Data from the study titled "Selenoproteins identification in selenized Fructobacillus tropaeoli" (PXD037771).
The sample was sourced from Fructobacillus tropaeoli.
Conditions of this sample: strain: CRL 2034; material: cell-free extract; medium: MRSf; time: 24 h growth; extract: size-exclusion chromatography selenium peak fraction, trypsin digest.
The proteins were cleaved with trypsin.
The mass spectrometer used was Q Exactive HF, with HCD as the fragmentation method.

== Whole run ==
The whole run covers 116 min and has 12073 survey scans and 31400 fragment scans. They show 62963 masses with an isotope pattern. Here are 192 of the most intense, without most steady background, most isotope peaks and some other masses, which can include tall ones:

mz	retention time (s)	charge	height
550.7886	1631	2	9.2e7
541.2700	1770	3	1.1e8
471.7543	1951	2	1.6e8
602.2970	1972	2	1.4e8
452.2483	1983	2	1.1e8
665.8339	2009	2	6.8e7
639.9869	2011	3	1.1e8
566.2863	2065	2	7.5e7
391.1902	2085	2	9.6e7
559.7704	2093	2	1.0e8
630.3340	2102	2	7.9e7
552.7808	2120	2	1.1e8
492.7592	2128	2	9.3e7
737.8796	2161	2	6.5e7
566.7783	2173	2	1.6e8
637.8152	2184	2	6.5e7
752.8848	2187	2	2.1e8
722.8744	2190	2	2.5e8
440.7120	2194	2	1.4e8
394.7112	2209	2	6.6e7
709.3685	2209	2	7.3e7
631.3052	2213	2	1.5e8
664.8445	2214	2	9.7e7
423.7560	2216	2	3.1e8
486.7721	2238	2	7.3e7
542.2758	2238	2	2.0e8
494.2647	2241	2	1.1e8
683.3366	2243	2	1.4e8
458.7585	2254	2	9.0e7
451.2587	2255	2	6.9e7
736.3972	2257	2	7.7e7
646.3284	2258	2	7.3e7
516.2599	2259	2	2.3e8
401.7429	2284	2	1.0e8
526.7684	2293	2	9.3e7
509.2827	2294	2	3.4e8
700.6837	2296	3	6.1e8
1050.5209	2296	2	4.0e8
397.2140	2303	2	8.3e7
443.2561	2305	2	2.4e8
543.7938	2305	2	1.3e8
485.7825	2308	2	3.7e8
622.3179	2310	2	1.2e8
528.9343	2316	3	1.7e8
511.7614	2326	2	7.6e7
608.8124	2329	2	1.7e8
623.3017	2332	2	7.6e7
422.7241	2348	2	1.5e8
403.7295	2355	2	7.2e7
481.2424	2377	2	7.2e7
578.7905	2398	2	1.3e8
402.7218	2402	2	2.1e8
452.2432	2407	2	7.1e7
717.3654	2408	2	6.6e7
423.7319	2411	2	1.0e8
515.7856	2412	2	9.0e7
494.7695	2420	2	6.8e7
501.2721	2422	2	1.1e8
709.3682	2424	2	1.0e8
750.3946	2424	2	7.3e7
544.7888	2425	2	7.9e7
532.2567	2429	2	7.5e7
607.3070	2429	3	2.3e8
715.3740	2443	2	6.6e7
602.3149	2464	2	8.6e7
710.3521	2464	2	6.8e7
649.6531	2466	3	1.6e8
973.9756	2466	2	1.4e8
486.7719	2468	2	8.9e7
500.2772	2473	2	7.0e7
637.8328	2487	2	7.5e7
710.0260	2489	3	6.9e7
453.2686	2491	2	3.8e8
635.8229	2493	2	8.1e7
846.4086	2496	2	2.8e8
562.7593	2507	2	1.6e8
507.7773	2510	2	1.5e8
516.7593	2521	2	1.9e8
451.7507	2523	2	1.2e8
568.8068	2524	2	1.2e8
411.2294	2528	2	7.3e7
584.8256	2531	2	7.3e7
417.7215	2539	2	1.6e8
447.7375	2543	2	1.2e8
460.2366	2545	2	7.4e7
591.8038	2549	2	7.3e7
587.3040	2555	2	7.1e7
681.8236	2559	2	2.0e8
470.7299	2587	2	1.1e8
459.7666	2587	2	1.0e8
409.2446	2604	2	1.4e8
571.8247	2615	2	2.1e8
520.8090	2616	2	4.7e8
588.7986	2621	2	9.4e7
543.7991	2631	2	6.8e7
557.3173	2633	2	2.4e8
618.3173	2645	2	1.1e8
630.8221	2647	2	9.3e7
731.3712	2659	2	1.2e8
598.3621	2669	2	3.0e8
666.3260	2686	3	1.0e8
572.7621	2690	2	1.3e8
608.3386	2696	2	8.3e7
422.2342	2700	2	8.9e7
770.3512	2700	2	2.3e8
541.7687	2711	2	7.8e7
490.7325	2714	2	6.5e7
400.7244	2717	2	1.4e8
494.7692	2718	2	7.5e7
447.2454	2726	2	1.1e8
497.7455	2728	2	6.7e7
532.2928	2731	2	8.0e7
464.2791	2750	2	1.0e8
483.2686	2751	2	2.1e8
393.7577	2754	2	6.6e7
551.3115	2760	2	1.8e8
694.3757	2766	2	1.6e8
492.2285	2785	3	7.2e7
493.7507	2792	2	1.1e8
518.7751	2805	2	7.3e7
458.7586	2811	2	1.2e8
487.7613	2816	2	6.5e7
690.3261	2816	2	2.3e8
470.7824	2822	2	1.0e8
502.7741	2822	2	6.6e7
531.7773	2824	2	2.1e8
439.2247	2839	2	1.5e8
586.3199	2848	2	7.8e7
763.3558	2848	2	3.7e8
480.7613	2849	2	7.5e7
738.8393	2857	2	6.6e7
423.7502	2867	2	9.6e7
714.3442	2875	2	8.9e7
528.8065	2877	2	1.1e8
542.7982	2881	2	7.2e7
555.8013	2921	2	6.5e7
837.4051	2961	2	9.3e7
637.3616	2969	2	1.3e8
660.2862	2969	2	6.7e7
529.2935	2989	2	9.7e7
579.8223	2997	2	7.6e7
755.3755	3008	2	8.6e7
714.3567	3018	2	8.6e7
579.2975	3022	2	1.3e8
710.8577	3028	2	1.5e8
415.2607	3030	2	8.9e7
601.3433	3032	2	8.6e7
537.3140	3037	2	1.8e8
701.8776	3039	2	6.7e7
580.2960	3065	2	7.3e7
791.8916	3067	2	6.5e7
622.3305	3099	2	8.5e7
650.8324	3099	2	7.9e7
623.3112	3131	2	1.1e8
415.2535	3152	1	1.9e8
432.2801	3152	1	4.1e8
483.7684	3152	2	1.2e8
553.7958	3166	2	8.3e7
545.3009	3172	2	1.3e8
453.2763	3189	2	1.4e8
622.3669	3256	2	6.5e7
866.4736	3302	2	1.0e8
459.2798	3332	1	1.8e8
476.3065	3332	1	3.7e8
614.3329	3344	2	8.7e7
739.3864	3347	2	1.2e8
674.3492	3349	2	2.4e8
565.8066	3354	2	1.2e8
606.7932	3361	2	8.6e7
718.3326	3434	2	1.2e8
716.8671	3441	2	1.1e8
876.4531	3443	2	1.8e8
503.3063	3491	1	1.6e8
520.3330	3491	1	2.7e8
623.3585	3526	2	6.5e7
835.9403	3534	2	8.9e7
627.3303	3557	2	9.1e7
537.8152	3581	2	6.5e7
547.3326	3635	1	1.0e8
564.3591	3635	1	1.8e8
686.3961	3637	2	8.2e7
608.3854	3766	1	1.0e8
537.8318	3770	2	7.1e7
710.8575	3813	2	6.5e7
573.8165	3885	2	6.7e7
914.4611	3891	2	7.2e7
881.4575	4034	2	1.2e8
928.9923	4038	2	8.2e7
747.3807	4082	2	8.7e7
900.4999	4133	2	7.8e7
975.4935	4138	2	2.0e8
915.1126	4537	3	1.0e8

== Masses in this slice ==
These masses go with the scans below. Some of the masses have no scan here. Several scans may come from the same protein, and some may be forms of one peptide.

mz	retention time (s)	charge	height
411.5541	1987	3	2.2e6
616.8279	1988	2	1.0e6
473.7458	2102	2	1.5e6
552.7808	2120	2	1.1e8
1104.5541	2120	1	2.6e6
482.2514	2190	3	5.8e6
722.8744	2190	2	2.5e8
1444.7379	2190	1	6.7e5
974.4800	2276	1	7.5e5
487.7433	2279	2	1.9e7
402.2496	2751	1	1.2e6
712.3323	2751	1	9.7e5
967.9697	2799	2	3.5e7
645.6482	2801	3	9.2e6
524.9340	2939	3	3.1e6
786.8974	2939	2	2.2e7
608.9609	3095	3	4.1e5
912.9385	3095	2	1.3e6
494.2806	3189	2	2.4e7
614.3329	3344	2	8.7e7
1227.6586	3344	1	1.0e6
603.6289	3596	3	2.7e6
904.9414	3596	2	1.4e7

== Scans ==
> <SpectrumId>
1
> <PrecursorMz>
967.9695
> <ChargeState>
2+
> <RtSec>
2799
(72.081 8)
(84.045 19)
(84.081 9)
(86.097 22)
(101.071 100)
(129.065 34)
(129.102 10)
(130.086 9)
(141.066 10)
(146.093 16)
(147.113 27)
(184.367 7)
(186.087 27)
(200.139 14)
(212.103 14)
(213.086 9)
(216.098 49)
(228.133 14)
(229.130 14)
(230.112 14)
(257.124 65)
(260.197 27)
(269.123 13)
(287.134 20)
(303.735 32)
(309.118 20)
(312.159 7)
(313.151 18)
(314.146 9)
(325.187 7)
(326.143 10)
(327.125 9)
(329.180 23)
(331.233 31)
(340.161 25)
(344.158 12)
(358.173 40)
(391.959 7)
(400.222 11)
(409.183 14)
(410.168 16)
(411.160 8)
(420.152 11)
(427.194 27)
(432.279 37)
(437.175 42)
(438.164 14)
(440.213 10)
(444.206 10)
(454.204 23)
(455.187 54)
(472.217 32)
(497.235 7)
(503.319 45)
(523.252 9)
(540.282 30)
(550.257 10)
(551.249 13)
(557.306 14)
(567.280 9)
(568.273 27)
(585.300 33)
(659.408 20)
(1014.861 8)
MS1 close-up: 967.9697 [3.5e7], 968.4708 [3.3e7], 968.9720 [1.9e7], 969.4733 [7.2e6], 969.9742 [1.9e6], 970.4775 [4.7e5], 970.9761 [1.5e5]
Possible peptides:
1) AGQTNIDSATDSDGVATALK | 99%
Interpreted peaks:
72.081,imm(V)
84.045,imm(Q-NH3)
84.081,imm(K-NH3)
86.097,imm(L/I)
101.071,a2
129.065,b2
129.102,y1-H2O
130.086,y1-NH3
147.113,y1
186.087,internal-GQ
200.139,internal-NI-CO
212.103,internal-QT-H2O
216.098,internal-TN
228.133,internal-NI
229.130,a3
230.112,internal-QT
257.124,b3
260.197,y2
269.123,internal-GQT-H2O
287.134,internal-GQT
326.143,internal-QTN-H2O
329.180,internal-TNI
331.233,y3
340.161,b4-H2O
344.158,internal-QTN
358.173,b4
432.279,y4
444.206,internal-TNID
454.204,b5-H2O
455.187,b5-NH3
472.217,b5
503.319,y5
557.306,a6
567.280,b6-H2O
568.273,b6-NH3
585.300,b6
659.408,y7

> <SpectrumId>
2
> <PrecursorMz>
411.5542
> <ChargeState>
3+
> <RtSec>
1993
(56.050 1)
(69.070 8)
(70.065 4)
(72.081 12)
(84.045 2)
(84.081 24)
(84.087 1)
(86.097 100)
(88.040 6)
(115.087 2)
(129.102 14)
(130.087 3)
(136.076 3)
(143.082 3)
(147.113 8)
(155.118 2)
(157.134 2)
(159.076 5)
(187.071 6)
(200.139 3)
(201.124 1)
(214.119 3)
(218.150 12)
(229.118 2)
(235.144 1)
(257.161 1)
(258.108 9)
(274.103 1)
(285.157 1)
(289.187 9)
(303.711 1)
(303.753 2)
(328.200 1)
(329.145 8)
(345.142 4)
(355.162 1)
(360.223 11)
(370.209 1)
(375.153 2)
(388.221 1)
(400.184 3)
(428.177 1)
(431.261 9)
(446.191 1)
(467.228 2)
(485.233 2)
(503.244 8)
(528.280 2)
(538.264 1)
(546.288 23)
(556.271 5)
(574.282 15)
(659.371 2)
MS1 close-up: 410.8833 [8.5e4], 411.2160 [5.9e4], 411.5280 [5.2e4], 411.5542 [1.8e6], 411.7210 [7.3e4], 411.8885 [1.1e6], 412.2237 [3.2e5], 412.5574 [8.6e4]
Possible peptides:
1) KTASDAIDAAAAK | 99%
Interpreted peaks:
84.081,imm(K-NH3)
86.097,imm(L/I)
88.040,imm(D)
115.087,internal-AA-CO
129.102,y1-H2O
130.087,y1-NH3
143.082,internal-AA
147.113,y1
159.076,internal-AS
187.071,internal-DA
200.139,y2-H2O
201.124,y2-NH3
214.119,internal-AAA
218.150,y2
229.118,internal-ID
258.108,internal-DAA
274.103,internal-ASD
285.157,internal-AAAA
289.187,y3
329.145,internal-DAAA
345.142,internal-ASDA
360.223,y4
370.209,b4-H2O
375.153,internal-TASD
388.221,b4
431.261,y5
485.233,b5-H2O
503.244,b5
528.280,y6-H2O
546.288,y6
556.271,b6-H2O
574.282,b6
659.371,y7

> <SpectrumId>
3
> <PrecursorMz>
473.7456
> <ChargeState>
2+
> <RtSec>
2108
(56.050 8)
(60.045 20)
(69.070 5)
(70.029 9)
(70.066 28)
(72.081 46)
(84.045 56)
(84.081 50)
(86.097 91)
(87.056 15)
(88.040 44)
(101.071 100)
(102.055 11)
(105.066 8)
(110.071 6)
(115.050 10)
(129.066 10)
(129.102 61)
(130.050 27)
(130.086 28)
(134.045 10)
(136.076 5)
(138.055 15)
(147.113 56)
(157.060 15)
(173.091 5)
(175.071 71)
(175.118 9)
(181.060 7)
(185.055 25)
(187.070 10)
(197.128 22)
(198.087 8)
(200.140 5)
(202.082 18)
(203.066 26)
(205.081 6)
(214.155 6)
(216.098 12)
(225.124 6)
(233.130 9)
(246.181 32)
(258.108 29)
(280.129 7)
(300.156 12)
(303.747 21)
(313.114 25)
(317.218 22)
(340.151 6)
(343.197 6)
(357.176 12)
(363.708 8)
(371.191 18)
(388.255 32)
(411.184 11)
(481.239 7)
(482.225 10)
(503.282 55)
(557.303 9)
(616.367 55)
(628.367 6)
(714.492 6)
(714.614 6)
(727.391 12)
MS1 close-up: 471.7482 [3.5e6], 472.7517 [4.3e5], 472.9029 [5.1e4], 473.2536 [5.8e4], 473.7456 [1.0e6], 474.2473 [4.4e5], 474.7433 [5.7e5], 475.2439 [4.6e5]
Possible peptides:
1) NSEIDAAVK | 99%
Interpreted peaks:
60.045,imm(S)
72.081,imm(V)
84.045,imm(E-H2O)
84.081,imm(K-NH3)
86.097,imm(L/I)
87.056,a1
88.040,imm(D)
102.055,imm(E)
129.102,y1-H2O
130.086,y1-NH3
147.113,y1
185.055,b2-NH3
202.082,b2
246.181,y2
258.108,internal-DAA
300.156,internal-IDA
313.114,b3-H2O
317.218,y3
357.176,internal-DAAV
371.191,internal-IDAA
388.255,y4
503.282,y5
616.367,y6
727.391,y7-H2O

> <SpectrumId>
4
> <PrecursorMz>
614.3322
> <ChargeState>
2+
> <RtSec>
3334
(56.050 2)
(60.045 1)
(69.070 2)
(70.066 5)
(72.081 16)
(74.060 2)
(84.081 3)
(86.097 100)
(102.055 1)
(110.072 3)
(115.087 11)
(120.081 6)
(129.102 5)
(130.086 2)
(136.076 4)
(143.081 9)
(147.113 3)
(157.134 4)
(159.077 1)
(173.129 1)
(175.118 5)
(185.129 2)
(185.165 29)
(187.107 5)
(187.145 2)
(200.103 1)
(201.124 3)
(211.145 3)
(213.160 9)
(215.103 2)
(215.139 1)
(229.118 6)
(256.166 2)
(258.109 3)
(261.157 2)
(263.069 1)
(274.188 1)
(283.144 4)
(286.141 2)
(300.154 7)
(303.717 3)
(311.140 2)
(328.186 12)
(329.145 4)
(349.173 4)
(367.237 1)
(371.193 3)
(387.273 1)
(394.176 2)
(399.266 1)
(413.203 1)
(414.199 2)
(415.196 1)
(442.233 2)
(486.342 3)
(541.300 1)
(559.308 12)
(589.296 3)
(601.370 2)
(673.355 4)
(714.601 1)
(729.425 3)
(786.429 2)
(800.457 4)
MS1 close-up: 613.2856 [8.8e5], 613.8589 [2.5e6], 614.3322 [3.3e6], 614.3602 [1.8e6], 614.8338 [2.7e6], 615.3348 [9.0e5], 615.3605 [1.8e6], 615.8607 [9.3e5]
Possible peptides:
1) AAIDALNPLSDK | 99%
Interpreted peaks:
60.045,imm(S)
70.066,imm(P)
84.081,imm(K-NH3)
86.097,imm(L/I)
115.087,a2
129.102,y1-H2O
130.086,y1-NH3
143.081,b2
147.113,y1
157.134,internal-AI-CO
173.129,internal-LS-CO
185.129,internal-AI
201.124,internal-LS
211.145,internal-PL
229.118,internal-ID
256.166,b3
300.154,internal-AID
349.173,y3
371.193,b4
413.203,internal-PLSD
414.199,internal-DALN
442.233,b5
541.300,y5-H2O
559.308,y5
673.355,y6
786.429,y7
Probably co-isolated: LVDVAQDVIVR (2+, m/z 613.86): y1 175.118, b2 213.160, y2 274.188, b3 328.186, y3 387.273, y4 486.342, y5 601.370, y6 729.425, y7 800.457

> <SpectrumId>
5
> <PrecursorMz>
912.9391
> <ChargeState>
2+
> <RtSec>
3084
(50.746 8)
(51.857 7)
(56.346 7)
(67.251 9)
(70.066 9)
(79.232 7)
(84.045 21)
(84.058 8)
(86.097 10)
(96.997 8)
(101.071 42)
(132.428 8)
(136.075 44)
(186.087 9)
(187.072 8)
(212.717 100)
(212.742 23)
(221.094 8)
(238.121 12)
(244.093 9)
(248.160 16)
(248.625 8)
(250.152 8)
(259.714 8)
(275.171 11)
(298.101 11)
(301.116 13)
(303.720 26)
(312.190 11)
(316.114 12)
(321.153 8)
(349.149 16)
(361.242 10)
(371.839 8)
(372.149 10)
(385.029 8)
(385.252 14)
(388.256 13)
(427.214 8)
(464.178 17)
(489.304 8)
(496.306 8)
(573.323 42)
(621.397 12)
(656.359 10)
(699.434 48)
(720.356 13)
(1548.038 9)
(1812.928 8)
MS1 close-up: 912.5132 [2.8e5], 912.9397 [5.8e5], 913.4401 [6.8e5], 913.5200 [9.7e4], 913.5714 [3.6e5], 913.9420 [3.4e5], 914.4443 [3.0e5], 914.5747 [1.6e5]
Possible peptides:
1) YGQDAESAIAVM[Oxidation]PDLTK | 90%
Interpreted peaks:
70.066,imm(P)
84.045,imm(E-H2O)
86.097,imm(L/I)
101.071,imm(Q)
136.075,imm(Y)
221.094,b2
248.160,y2
298.101,internal-DAE-H2O
301.116,internal-GQD
316.114,internal-DAE
321.153,a3
349.149,b3
361.242,y3
372.149,internal-GQDA
427.214,internal-PDLT
464.178,b4
573.323,y5
656.359,y6-CH4SO
720.356,y6

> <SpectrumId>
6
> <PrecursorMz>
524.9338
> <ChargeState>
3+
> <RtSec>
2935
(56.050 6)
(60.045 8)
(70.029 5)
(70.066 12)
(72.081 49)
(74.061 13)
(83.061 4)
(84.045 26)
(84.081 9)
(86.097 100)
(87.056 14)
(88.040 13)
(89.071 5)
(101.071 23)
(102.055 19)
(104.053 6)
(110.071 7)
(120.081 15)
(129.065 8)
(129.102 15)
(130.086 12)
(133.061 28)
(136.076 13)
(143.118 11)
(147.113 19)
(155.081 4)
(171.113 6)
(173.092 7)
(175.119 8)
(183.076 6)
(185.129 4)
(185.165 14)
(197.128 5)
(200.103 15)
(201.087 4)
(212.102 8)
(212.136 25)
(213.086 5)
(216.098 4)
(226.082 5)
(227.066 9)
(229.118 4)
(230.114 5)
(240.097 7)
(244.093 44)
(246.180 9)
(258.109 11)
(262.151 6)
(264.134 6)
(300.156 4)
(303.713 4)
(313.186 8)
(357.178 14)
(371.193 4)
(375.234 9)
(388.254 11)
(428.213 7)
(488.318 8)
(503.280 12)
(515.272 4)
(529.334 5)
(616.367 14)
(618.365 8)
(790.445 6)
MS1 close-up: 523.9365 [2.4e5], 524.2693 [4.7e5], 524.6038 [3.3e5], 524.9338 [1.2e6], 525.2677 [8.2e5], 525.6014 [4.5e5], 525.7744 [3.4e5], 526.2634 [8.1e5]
Relative to scan 3, this peptide measures about 626.30 Da heavier. Shared peaks include scan 3's y1, y2, y4, y5 and y6.
Possible peptides:
1) DQIAQANSEIDAAVK | 99%
Interpreted peaks:
60.045,imm(S)
72.081,imm(V)
74.061,y1(2+)
84.045,imm(E-H2O)
84.081,imm(K-NH3)
86.097,imm(L/I)
87.056,imm(N)
88.040,a1
101.071,imm(Q)
102.055,imm(E)
129.102,y1-H2O
130.086,y1-NH3
143.118,internal-AV-CO
147.113,y1
171.113,internal-AV
185.129,internal-IA
200.103,internal-AQ
216.098,a2
226.082,b2-H2O
227.066,b2-NH3
229.118,internal-ID
244.093,b2
246.180,y2
258.109,internal-DAA
300.156,internal-IDA
313.186,internal-QIA
357.178,b3
371.193,internal-IDAA
388.254,y4
428.213,b4
503.280,y5
616.367,y6

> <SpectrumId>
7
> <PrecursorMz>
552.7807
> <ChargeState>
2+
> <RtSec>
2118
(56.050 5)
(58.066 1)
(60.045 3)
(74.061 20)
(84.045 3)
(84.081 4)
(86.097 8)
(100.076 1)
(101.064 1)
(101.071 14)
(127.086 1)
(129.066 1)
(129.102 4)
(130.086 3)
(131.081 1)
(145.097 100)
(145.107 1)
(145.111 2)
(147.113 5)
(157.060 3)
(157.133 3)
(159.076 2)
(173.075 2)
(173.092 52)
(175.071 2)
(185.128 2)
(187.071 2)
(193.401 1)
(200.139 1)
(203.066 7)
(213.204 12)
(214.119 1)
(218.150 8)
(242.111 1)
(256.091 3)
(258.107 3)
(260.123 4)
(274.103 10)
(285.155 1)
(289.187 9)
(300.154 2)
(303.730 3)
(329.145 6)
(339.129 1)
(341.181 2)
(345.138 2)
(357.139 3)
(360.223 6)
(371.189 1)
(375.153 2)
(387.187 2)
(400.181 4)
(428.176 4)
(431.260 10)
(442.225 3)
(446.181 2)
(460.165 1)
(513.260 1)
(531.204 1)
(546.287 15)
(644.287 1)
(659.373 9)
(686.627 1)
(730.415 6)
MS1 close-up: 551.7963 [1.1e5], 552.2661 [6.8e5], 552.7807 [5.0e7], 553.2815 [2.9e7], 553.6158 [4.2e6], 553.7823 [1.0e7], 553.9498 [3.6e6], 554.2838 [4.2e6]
Relative to scan 2, this peptide measures about 128.09 Da lighter. Shared peaks include that scan's y1, y2, y3, y4, y5, y6 and y7. Moved by the same mass: that scan's b4 to 260.123 (b3 here), b5 to 375.153 (b4 here).
Possible peptides:
1) TASDAIDAAAAK | 99%
Interpreted peaks:
60.045,imm(S)
74.061,a1
84.081,imm(K-NH3)
86.097,imm(L/I)
129.102,y1-H2O
130.086,y1-NH3
131.081,internal-AS-CO
145.097,a2
147.113,y1
157.133,internal-AI-CO
159.076,internal-AS
173.092,b2
175.071,internal-SD-CO
185.128,internal-AI
187.071,internal-DA
200.139,y2-H2O
203.066,internal-SD
214.119,internal-AAA
218.150,y2
242.111,b3-H2O
256.091,internal-ASD-H2O
258.107,internal-DAA
260.123,b3
274.103,internal-ASD
285.155,internal-AAAA
289.187,y3
300.154,internal-DAI
329.145,internal-DAAA
345.138,internal-ASDA
357.139,b4-H2O
360.223,y4
375.153,b4
387.187,internal-SDAI
428.176,b5-H2O
431.260,y5
546.287,y6
659.373,y7
730.415,y8

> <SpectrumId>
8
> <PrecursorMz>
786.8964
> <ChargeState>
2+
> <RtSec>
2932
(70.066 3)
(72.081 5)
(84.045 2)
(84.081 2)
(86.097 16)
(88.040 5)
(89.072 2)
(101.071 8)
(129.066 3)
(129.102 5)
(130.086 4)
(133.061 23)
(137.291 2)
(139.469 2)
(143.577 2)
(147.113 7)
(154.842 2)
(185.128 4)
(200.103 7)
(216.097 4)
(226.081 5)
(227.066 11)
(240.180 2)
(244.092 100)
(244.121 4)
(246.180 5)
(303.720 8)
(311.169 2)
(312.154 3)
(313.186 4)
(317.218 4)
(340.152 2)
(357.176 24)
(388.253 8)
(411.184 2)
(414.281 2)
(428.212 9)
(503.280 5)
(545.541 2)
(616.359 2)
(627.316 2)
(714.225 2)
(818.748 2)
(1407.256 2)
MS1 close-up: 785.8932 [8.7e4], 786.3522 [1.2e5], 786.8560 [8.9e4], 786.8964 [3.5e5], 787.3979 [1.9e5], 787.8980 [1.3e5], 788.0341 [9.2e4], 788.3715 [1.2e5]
The same neutral mass as scan 6, in a different charge state and at about the same time. The peaks in common include that scan's b2, b3, b4, y1, y2, y4, y5 and y6.
Possible peptides:
1) DQIAQANSEIDAAVK | 99%
Interpreted peaks:
72.081,imm(V)
84.045,imm(E-H2O)
84.081,imm(K-NH3)
86.097,imm(L/I)
88.040,a1
101.071,imm(Q)
129.102,y1-H2O
130.086,y1-NH3
147.113,y1
185.128,internal-IA
200.103,internal-AQ
216.097,a2
226.081,b2-H2O
227.066,b2-NH3
244.092,b2
246.180,y2
313.186,internal-QIA
317.218,y3
340.152,b3-NH3
357.176,b3
388.253,y4
411.184,b4-NH3
428.212,b4
503.280,y5
616.359,y6

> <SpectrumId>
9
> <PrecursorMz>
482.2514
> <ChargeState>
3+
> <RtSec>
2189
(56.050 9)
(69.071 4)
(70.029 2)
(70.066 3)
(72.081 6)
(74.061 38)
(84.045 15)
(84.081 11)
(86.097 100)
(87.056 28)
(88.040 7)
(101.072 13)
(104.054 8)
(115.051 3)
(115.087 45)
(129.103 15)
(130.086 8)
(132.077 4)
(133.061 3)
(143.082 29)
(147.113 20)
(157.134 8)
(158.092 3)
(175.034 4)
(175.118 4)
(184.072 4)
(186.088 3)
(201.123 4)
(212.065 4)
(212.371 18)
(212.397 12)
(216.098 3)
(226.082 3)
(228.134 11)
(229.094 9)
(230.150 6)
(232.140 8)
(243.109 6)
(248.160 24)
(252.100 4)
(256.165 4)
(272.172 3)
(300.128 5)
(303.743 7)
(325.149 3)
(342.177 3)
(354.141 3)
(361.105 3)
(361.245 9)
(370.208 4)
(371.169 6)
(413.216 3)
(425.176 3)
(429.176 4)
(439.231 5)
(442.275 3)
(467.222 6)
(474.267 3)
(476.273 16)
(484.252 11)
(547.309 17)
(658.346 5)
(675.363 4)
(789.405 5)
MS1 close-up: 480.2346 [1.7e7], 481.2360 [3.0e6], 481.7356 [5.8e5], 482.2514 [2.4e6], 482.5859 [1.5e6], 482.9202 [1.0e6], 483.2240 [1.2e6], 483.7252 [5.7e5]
Possible peptides:
1) AAINNATNQADITK | 99%
Interpreted peaks:
74.061,y1(2+)
84.045,imm(Q-NH3)
84.081,imm(K-NH3)
86.097,imm(L/I)
87.056,imm(N)
88.040,imm(D)
101.072,imm(Q)
115.087,a2
129.103,y1-H2O
130.086,y1-NH3
143.082,b2
147.113,y1
158.092,internal-NA-CO
186.088,internal-NA
216.098,internal-TN
228.134,internal-IN
229.094,internal-NN
230.150,y2-H2O
243.109,internal-NQ
248.160,y2
256.165,b3
300.128,internal-NNA
342.177,internal-INN
361.245,y3
370.208,b4
413.216,internal-AINN
429.176,internal-NQAD
467.222,b5-NH3
476.273,y4
484.252,b5
547.309,y5
658.346,y6-NH3
675.363,y6
789.405,y7

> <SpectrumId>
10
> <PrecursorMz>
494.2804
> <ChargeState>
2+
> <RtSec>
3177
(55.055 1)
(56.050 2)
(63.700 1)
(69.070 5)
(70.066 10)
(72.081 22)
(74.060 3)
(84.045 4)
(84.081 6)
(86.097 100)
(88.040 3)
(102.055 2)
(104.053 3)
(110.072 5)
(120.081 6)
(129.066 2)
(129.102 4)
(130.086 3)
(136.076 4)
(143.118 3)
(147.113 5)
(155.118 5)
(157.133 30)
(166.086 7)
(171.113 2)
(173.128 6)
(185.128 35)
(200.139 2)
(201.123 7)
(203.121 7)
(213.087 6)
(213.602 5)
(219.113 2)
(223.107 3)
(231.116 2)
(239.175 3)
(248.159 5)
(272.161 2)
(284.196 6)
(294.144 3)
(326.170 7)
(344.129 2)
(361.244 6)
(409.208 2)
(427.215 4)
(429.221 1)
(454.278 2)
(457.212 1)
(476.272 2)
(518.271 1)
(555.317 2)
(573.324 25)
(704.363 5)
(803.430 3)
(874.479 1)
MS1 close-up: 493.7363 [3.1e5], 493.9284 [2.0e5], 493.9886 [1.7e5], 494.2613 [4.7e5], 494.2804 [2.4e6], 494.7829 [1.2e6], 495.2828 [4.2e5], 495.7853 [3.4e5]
Against scan 5, the neutral mass is about 837.32 Da lighter. Recurring here: that scan's y2, y3 and y5.
Possible peptides:
1) IAVMPDLTK | 99%
Interpreted peaks:
70.066,imm(P)
72.081,imm(V)
74.060,imm(T)
84.081,imm(K-NH3)
86.097,imm(L/I)
88.040,imm(D)
104.053,imm(M)
129.102,y1-H2O
130.086,y1-NH3
143.118,internal-AV-CO
147.113,y1
157.133,a2
171.113,internal-AV
185.128,b2
203.121,internal-VM-CO
213.087,internal-PD
231.116,internal-VM
248.159,y2
284.196,b3
326.170,internal-PDL
344.129,internal-MPD
361.244,y3
427.215,internal-PDLT
429.221,y8-NH3(2+)
457.212,internal-MPDL
476.272,y4
555.317,y5-H2O
573.324,y5
704.363,y6
803.430,y7

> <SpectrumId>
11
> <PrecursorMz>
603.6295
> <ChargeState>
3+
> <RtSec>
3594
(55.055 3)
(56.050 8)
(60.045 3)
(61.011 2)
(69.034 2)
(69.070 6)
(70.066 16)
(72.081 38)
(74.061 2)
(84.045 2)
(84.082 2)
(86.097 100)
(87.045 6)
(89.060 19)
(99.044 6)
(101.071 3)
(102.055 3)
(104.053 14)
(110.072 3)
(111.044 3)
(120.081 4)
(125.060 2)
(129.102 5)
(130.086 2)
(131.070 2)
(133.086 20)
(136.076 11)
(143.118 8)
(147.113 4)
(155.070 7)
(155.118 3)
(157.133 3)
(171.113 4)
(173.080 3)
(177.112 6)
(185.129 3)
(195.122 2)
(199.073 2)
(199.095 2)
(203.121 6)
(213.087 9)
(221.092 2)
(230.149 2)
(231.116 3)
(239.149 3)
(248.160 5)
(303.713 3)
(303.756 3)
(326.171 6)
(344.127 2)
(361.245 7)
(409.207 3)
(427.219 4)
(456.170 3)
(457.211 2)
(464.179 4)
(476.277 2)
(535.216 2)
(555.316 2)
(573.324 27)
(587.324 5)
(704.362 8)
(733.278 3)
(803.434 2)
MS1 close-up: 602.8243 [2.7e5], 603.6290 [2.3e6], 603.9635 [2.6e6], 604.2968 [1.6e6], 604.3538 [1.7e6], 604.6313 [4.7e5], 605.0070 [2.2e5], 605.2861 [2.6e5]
Compared with scan 5, the neutral mass is about 16.00 Da lighter. Shared peaks include scan 5's b2, b4, y2, y3 and y5. Shifted by that mass: scan 5's y6 to 704.362.
Possible peptides:
1) YGQDAESAIAVMPDLTK | 99%
Interpreted peaks:
60.045,imm(S)
70.066,imm(P)
72.081,imm(V)
74.061,y1(2+)
84.045,imm(E-H2O)
84.082,imm(K-NH3)
86.097,imm(L/I)
101.071,imm(Q)
102.055,imm(E)
104.053,imm(M)
129.102,y1-H2O
130.086,y1-NH3
136.076,imm(Y)
143.118,internal-AV-CO
147.113,y1
157.133,internal-AI-CO
171.113,internal-AV
185.129,internal-AI
203.121,internal-VM-CO
213.087,internal-PD
221.092,b2
230.149,y2-H2O
231.116,internal-VM
248.160,y2
326.171,internal-PDL
344.127,internal-MPD
361.245,y3
427.219,internal-PDLT
457.211,internal-MPDL
464.179,b4
476.277,y4
535.216,b5
555.316,y5-H2O
573.324,y5
704.362,y6
733.278,b7-H2O
803.434,y7

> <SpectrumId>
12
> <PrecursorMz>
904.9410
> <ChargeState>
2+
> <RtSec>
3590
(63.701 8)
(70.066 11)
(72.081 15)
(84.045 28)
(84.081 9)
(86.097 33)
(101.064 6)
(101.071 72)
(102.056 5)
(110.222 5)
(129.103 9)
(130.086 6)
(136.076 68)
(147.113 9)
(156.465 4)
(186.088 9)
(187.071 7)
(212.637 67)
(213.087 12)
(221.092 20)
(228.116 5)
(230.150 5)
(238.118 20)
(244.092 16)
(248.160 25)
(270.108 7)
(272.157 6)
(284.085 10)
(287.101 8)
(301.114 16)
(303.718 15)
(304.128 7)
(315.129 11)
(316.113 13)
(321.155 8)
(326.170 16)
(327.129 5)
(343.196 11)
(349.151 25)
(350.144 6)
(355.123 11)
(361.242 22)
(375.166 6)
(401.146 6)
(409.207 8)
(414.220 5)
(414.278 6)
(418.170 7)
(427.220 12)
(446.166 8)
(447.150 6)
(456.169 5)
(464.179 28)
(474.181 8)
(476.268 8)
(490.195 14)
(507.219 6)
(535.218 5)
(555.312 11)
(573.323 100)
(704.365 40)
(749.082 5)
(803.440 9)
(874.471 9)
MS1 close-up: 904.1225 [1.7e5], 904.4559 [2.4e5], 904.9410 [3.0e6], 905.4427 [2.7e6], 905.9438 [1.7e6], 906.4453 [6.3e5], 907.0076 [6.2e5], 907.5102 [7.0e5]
Same neutral mass as scan 11, in a different charge state and at about the same time. Shared peaks include scan 11's b5, y1, y2, y3, y4, y5, y6 and y7.
Possible peptides:
1) YGQDAESAIAVMPDLTK | 99%
Interpreted peaks:
70.066,imm(P)
72.081,imm(V)
84.045,imm(E-H2O)
84.081,imm(K-NH3)
86.097,imm(L/I)
101.071,imm(Q)
102.056,imm(E)
129.103,y1-H2O
130.086,y1-NH3
136.076,imm(Y)
147.113,y1
186.088,internal-GQ
187.071,internal-DA
213.087,internal-PD
221.092,b2
230.150,y2-H2O
244.092,internal-QD
248.160,y2
301.114,internal-GQD
315.129,internal-QDA
316.113,internal-DAE
321.155,a3
326.170,internal-PDL
343.196,internal-SAIA
349.151,b3
361.242,y3
427.220,internal-PDLT
446.166,b4-H2O
447.150,b4-NH3
464.179,b4
476.268,y4
507.219,a5
535.218,b5
555.312,y5-H2O
573.323,y5
704.365,y6
803.440,y7
874.471,y8

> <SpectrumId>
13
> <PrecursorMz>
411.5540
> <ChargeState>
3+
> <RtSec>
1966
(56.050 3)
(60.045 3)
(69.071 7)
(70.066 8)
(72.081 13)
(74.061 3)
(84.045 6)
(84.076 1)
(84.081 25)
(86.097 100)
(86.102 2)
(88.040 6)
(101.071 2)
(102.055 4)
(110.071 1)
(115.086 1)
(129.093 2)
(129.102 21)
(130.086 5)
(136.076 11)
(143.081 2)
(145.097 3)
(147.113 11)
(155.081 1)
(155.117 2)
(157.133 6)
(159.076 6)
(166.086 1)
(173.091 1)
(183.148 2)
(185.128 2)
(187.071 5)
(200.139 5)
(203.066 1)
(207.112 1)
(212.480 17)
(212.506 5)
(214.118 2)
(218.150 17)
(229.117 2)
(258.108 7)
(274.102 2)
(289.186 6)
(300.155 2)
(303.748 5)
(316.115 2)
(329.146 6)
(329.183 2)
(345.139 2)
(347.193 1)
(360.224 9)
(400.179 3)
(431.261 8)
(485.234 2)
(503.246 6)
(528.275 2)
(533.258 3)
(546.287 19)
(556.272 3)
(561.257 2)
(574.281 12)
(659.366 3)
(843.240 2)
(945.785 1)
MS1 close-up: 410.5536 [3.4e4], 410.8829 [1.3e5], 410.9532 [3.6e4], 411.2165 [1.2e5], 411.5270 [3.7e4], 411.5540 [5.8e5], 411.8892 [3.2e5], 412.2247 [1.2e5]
Same precursor as scan 2 and at about the same time. The peaks in common include scan 2's b6, y1, y2, y3, y4, y5, y6 and y7.
Possible peptides:
1) KTASDAIDAAAAK | 99%
Interpreted peaks:
60.045,imm(S)
74.061,y1(2+)
84.081,imm(K-NH3)
86.097,imm(L/I)
88.040,imm(D)
115.086,internal-AA-CO
129.102,y1-H2O
130.086,y1-NH3
143.081,internal-AA
145.097,y3(2+)
147.113,y1
155.081,internal-TA-H2O
157.133,internal-AI-CO
159.076,internal-AS
173.091,internal-TA
185.128,internal-AI
187.071,internal-DA
200.139,y2-H2O
203.066,internal-SD
214.118,internal-AAA
218.150,y2
229.117,internal-ID
258.108,internal-DAA
274.102,internal-ASD
289.186,y3
300.155,internal-DAI
329.146,internal-DAAA
345.139,internal-ASDA
360.224,y4
431.261,y5
485.234,b5-H2O
503.246,b5
528.275,y6-H2O
546.287,y6
556.272,b6-H2O
574.281,b6
659.366,y7

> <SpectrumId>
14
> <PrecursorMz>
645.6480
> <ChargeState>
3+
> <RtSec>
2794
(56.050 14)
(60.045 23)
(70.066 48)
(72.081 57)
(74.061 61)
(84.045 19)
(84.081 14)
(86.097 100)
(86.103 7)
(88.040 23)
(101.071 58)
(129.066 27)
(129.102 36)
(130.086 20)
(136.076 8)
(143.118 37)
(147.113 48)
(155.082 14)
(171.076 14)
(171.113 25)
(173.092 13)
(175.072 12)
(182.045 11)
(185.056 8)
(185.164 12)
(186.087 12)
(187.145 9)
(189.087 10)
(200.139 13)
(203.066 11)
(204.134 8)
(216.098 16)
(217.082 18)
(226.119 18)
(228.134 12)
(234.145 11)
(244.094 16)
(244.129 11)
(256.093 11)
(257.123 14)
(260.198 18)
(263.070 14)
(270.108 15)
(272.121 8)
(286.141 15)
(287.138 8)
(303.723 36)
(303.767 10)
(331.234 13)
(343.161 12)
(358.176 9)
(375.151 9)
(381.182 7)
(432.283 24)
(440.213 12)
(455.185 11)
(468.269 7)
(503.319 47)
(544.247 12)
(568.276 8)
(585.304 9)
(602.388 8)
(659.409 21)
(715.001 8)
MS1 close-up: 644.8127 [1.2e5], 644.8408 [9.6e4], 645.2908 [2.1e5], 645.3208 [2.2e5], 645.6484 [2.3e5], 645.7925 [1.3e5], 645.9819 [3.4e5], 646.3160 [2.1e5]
The same neutral mass as scan 1, in a different charge state and at about the same time. The peaks in common include scan 1's b4, b6, y1, y2, y3, y4, y5 and y7.
Possible peptides:
1) AGQTNIDSATDSDGVATALK | 99%
Interpreted peaks:
60.045,imm(S)
72.081,imm(V)
74.061,y1(2+)
84.045,imm(Q-NH3)
84.081,imm(K-NH3)
86.097,imm(L/I)
88.040,imm(D)
101.071,a2
129.066,b2
129.102,y1-H2O
130.086,y1-NH3
143.118,internal-VA-CO
147.113,y1
155.082,internal-AT-H2O
171.113,internal-VA
173.092,internal-AT
175.072,internal-DS-CO
185.056,internal-DS-H2O
186.087,internal-GQ
189.087,internal-TD-CO
200.139,internal-NI-CO
203.066,internal-DS
216.098,internal-TN
217.082,internal-TD
226.119,internal-ATA-H2O
228.134,internal-NI
244.129,internal-ATA
257.123,b3
260.198,y2
287.138,internal-GQT
331.234,y3
343.161,internal-NID
358.176,b4
375.151,internal-DSAT
432.283,y4
455.185,b5-NH3
503.319,y5
568.276,b6-NH3
585.304,b6
602.388,y6
659.409,y7

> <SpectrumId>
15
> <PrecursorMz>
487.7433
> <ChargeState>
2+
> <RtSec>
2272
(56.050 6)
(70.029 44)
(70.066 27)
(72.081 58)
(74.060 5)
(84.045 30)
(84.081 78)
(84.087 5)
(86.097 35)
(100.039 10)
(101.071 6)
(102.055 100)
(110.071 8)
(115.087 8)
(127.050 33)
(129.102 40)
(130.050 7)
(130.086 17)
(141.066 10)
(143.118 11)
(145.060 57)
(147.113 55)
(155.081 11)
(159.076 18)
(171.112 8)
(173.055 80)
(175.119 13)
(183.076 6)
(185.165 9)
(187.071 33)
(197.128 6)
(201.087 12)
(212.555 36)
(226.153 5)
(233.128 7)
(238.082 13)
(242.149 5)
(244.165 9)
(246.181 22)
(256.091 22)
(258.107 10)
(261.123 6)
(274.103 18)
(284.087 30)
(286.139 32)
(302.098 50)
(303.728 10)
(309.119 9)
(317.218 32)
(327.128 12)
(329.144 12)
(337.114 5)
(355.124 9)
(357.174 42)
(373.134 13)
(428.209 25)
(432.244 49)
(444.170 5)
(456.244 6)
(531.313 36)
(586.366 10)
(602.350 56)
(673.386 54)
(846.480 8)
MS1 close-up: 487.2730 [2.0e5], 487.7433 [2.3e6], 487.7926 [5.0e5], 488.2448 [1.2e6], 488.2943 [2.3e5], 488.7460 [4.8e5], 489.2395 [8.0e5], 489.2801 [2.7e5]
Possible peptides:
1) N[Deamidated]GEAAVDAVK | 99%
Interpreted peaks:
72.081,imm(V)
84.045,imm(E-H2O)
84.081,imm(K-NH3)
102.055,imm(E)
129.102,y1-H2O
130.086,y1-NH3
143.118,internal-AV-CO
145.060,a2
147.113,y1
159.076,internal-GE-CO
171.112,internal-AV
173.055,b2
183.076,internal-EA-H2O
187.071,internal-GE
201.087,internal-EA
242.149,internal-AAV
246.181,y2
258.107,internal-GEA
274.103,a3
284.087,b3-H2O
286.139,internal-AVD
302.098,b3
317.218,y3
329.144,internal-GEAA
355.124,b4-H2O
357.174,internal-AAVD
373.134,b4
432.244,y4
444.170,b5
531.313,y5
602.350,y6
673.386,y7

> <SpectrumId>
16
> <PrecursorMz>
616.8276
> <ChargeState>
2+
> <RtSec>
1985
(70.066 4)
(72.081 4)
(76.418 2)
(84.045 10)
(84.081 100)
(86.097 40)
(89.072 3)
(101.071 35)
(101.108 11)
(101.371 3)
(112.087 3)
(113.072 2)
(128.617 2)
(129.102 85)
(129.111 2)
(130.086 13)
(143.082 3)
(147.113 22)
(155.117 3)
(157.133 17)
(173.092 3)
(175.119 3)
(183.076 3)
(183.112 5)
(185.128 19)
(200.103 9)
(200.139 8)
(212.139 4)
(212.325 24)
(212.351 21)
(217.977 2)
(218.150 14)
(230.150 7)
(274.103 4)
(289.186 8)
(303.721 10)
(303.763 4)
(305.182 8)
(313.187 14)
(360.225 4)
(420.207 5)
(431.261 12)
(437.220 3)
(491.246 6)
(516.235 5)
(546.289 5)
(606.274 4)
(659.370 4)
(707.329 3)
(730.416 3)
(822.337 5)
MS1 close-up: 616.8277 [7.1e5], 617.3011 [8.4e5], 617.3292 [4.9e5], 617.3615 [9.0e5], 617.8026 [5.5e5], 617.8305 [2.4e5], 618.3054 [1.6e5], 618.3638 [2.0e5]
The same neutral mass as scan 2, in a different charge state and at about the same time. Recurring here: scan 2's y1, y2, y3, y4, y5, y6 and y7.
Possible peptides:
1) KTASDAIDAAAAK | 99%
Interpreted peaks:
84.081,imm(K-NH3)
86.097,imm(L/I)
101.108,a1
129.102,y1-H2O
130.086,y1-NH3
147.113,y1
200.139,y2-H2O
212.139,b2-H2O
218.150,y2
230.150,b2
274.103,internal-ASD
289.186,y3
360.225,y4
431.261,y5
437.220,b9(2+)
546.289,y6
659.370,y7
730.416,y8
Probably co-isolated: LAQVDTDADSAK (2+, m/z 617.30): b2 185.128, y3 305.182, b3 313.187, y4 420.207, y5 491.246, y6 606.274

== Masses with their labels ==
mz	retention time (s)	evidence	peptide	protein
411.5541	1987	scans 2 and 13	KTASDAIDAAAAK	Exopolysaccharide export protein/domain GumC/Wzc1 (GumC) (A0ABN9YNG7)
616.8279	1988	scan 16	KTASDAIDAAAAK	Exopolysaccharide export protein/domain GumC/Wzc1 (GumC) (A0ABN9YNG7)
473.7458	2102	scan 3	NSEIDAAVK	Exopolysaccharide export protein/domain GumC/Wzc1 (GumC) (A0ABN9YNG7)
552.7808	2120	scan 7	TASDAIDAAAAK	Exopolysaccharide export protein/domain GumC/Wzc1 (GumC) (A0ABN9YNG7)
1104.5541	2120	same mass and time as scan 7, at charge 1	TASDAIDAAAAK	Exopolysaccharide export protein/domain GumC/Wzc1 (GumC) (A0ABN9YNG7)
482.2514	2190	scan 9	AAINNATNQADITK	Exopolysaccharide export protein/domain GumC/Wzc1 (GumC) (A0ABN9YNG7)
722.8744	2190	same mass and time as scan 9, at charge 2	AAINNATNQADITK	Exopolysaccharide export protein/domain GumC/Wzc1 (GumC) (A0ABN9YNG7)
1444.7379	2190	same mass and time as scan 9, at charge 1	AAINNATNQADITK	Exopolysaccharide export protein/domain GumC/Wzc1 (GumC) (A0ABN9YNG7)
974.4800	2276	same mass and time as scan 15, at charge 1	N[Deamidated]GEAAVDAVK	Exopolysaccharide export protein/domain GumC/Wzc1 (GumC) (A0ABN9YNG7)
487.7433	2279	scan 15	N[Deamidated]GEAAVDAVK	Exopolysaccharide export protein/domain GumC/Wzc1 (GumC) (A0ABN9YNG7)
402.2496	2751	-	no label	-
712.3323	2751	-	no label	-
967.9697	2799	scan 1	AGQTNIDSATDSDGVATALK	Exopolysaccharide export protein/domain GumC/Wzc1 (GumC) (A0ABN9YNG7)
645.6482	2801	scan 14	AGQTNIDSATDSDGVATALK	Exopolysaccharide export protein/domain GumC/Wzc1 (GumC) (A0ABN9YNG7)
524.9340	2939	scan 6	DQIAQANSEIDAAVK	Exopolysaccharide export protein/domain GumC/Wzc1 (GumC) (A0ABN9YNG7)
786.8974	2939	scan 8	DQIAQANSEIDAAVK	Exopolysaccharide export protein/domain GumC/Wzc1 (GumC) (A0ABN9YNG7)
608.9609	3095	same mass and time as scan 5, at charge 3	YGQDAESAIAVM[Oxidation]PDLTK	Exopolysaccharide export protein/domain GumC/Wzc1 (GumC) (A0ABN9YNG7)
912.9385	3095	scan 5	YGQDAESAIAVM[Oxidation]PDLTK	Exopolysaccharide export protein/domain GumC/Wzc1 (GumC) (A0ABN9YNG7)
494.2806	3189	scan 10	IAVMPDLTK	Exopolysaccharide export protein/domain GumC/Wzc1 (GumC) (A0ABN9YNG7)
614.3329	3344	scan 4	AAIDALNPLSDK	Exopolysaccharide export protein/domain GumC/Wzc1 (GumC) (A0ABN9YNG7)
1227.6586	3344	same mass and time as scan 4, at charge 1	AAIDALNPLSDK	Exopolysaccharide export protein/domain GumC/Wzc1 (GumC) (A0ABN9YNG7)
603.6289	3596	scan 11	YGQDAESAIAVMPDLTK	Exopolysaccharide export protein/domain GumC/Wzc1 (GumC) (A0ABN9YNG7)
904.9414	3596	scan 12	YGQDAESAIAVMPDLTK	Exopolysaccharide export protein/domain GumC/Wzc1 (GumC) (A0ABN9YNG7)

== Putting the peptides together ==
- Scans 1, 2, 3, 4, 5, 6, 7, 8, 9, 10, 11, 12, 13, 14, 15 and 16: 10 peptides of Exopolysaccharide export protein/domain GumC/Wzc1 (GumC) (R53137_KAKDMLNK_00104, A0ABN9YNG7). These scans cover residues 2628-2689, 2705-2717, 2720-2731 and 2747-2760 of its 5165 residues.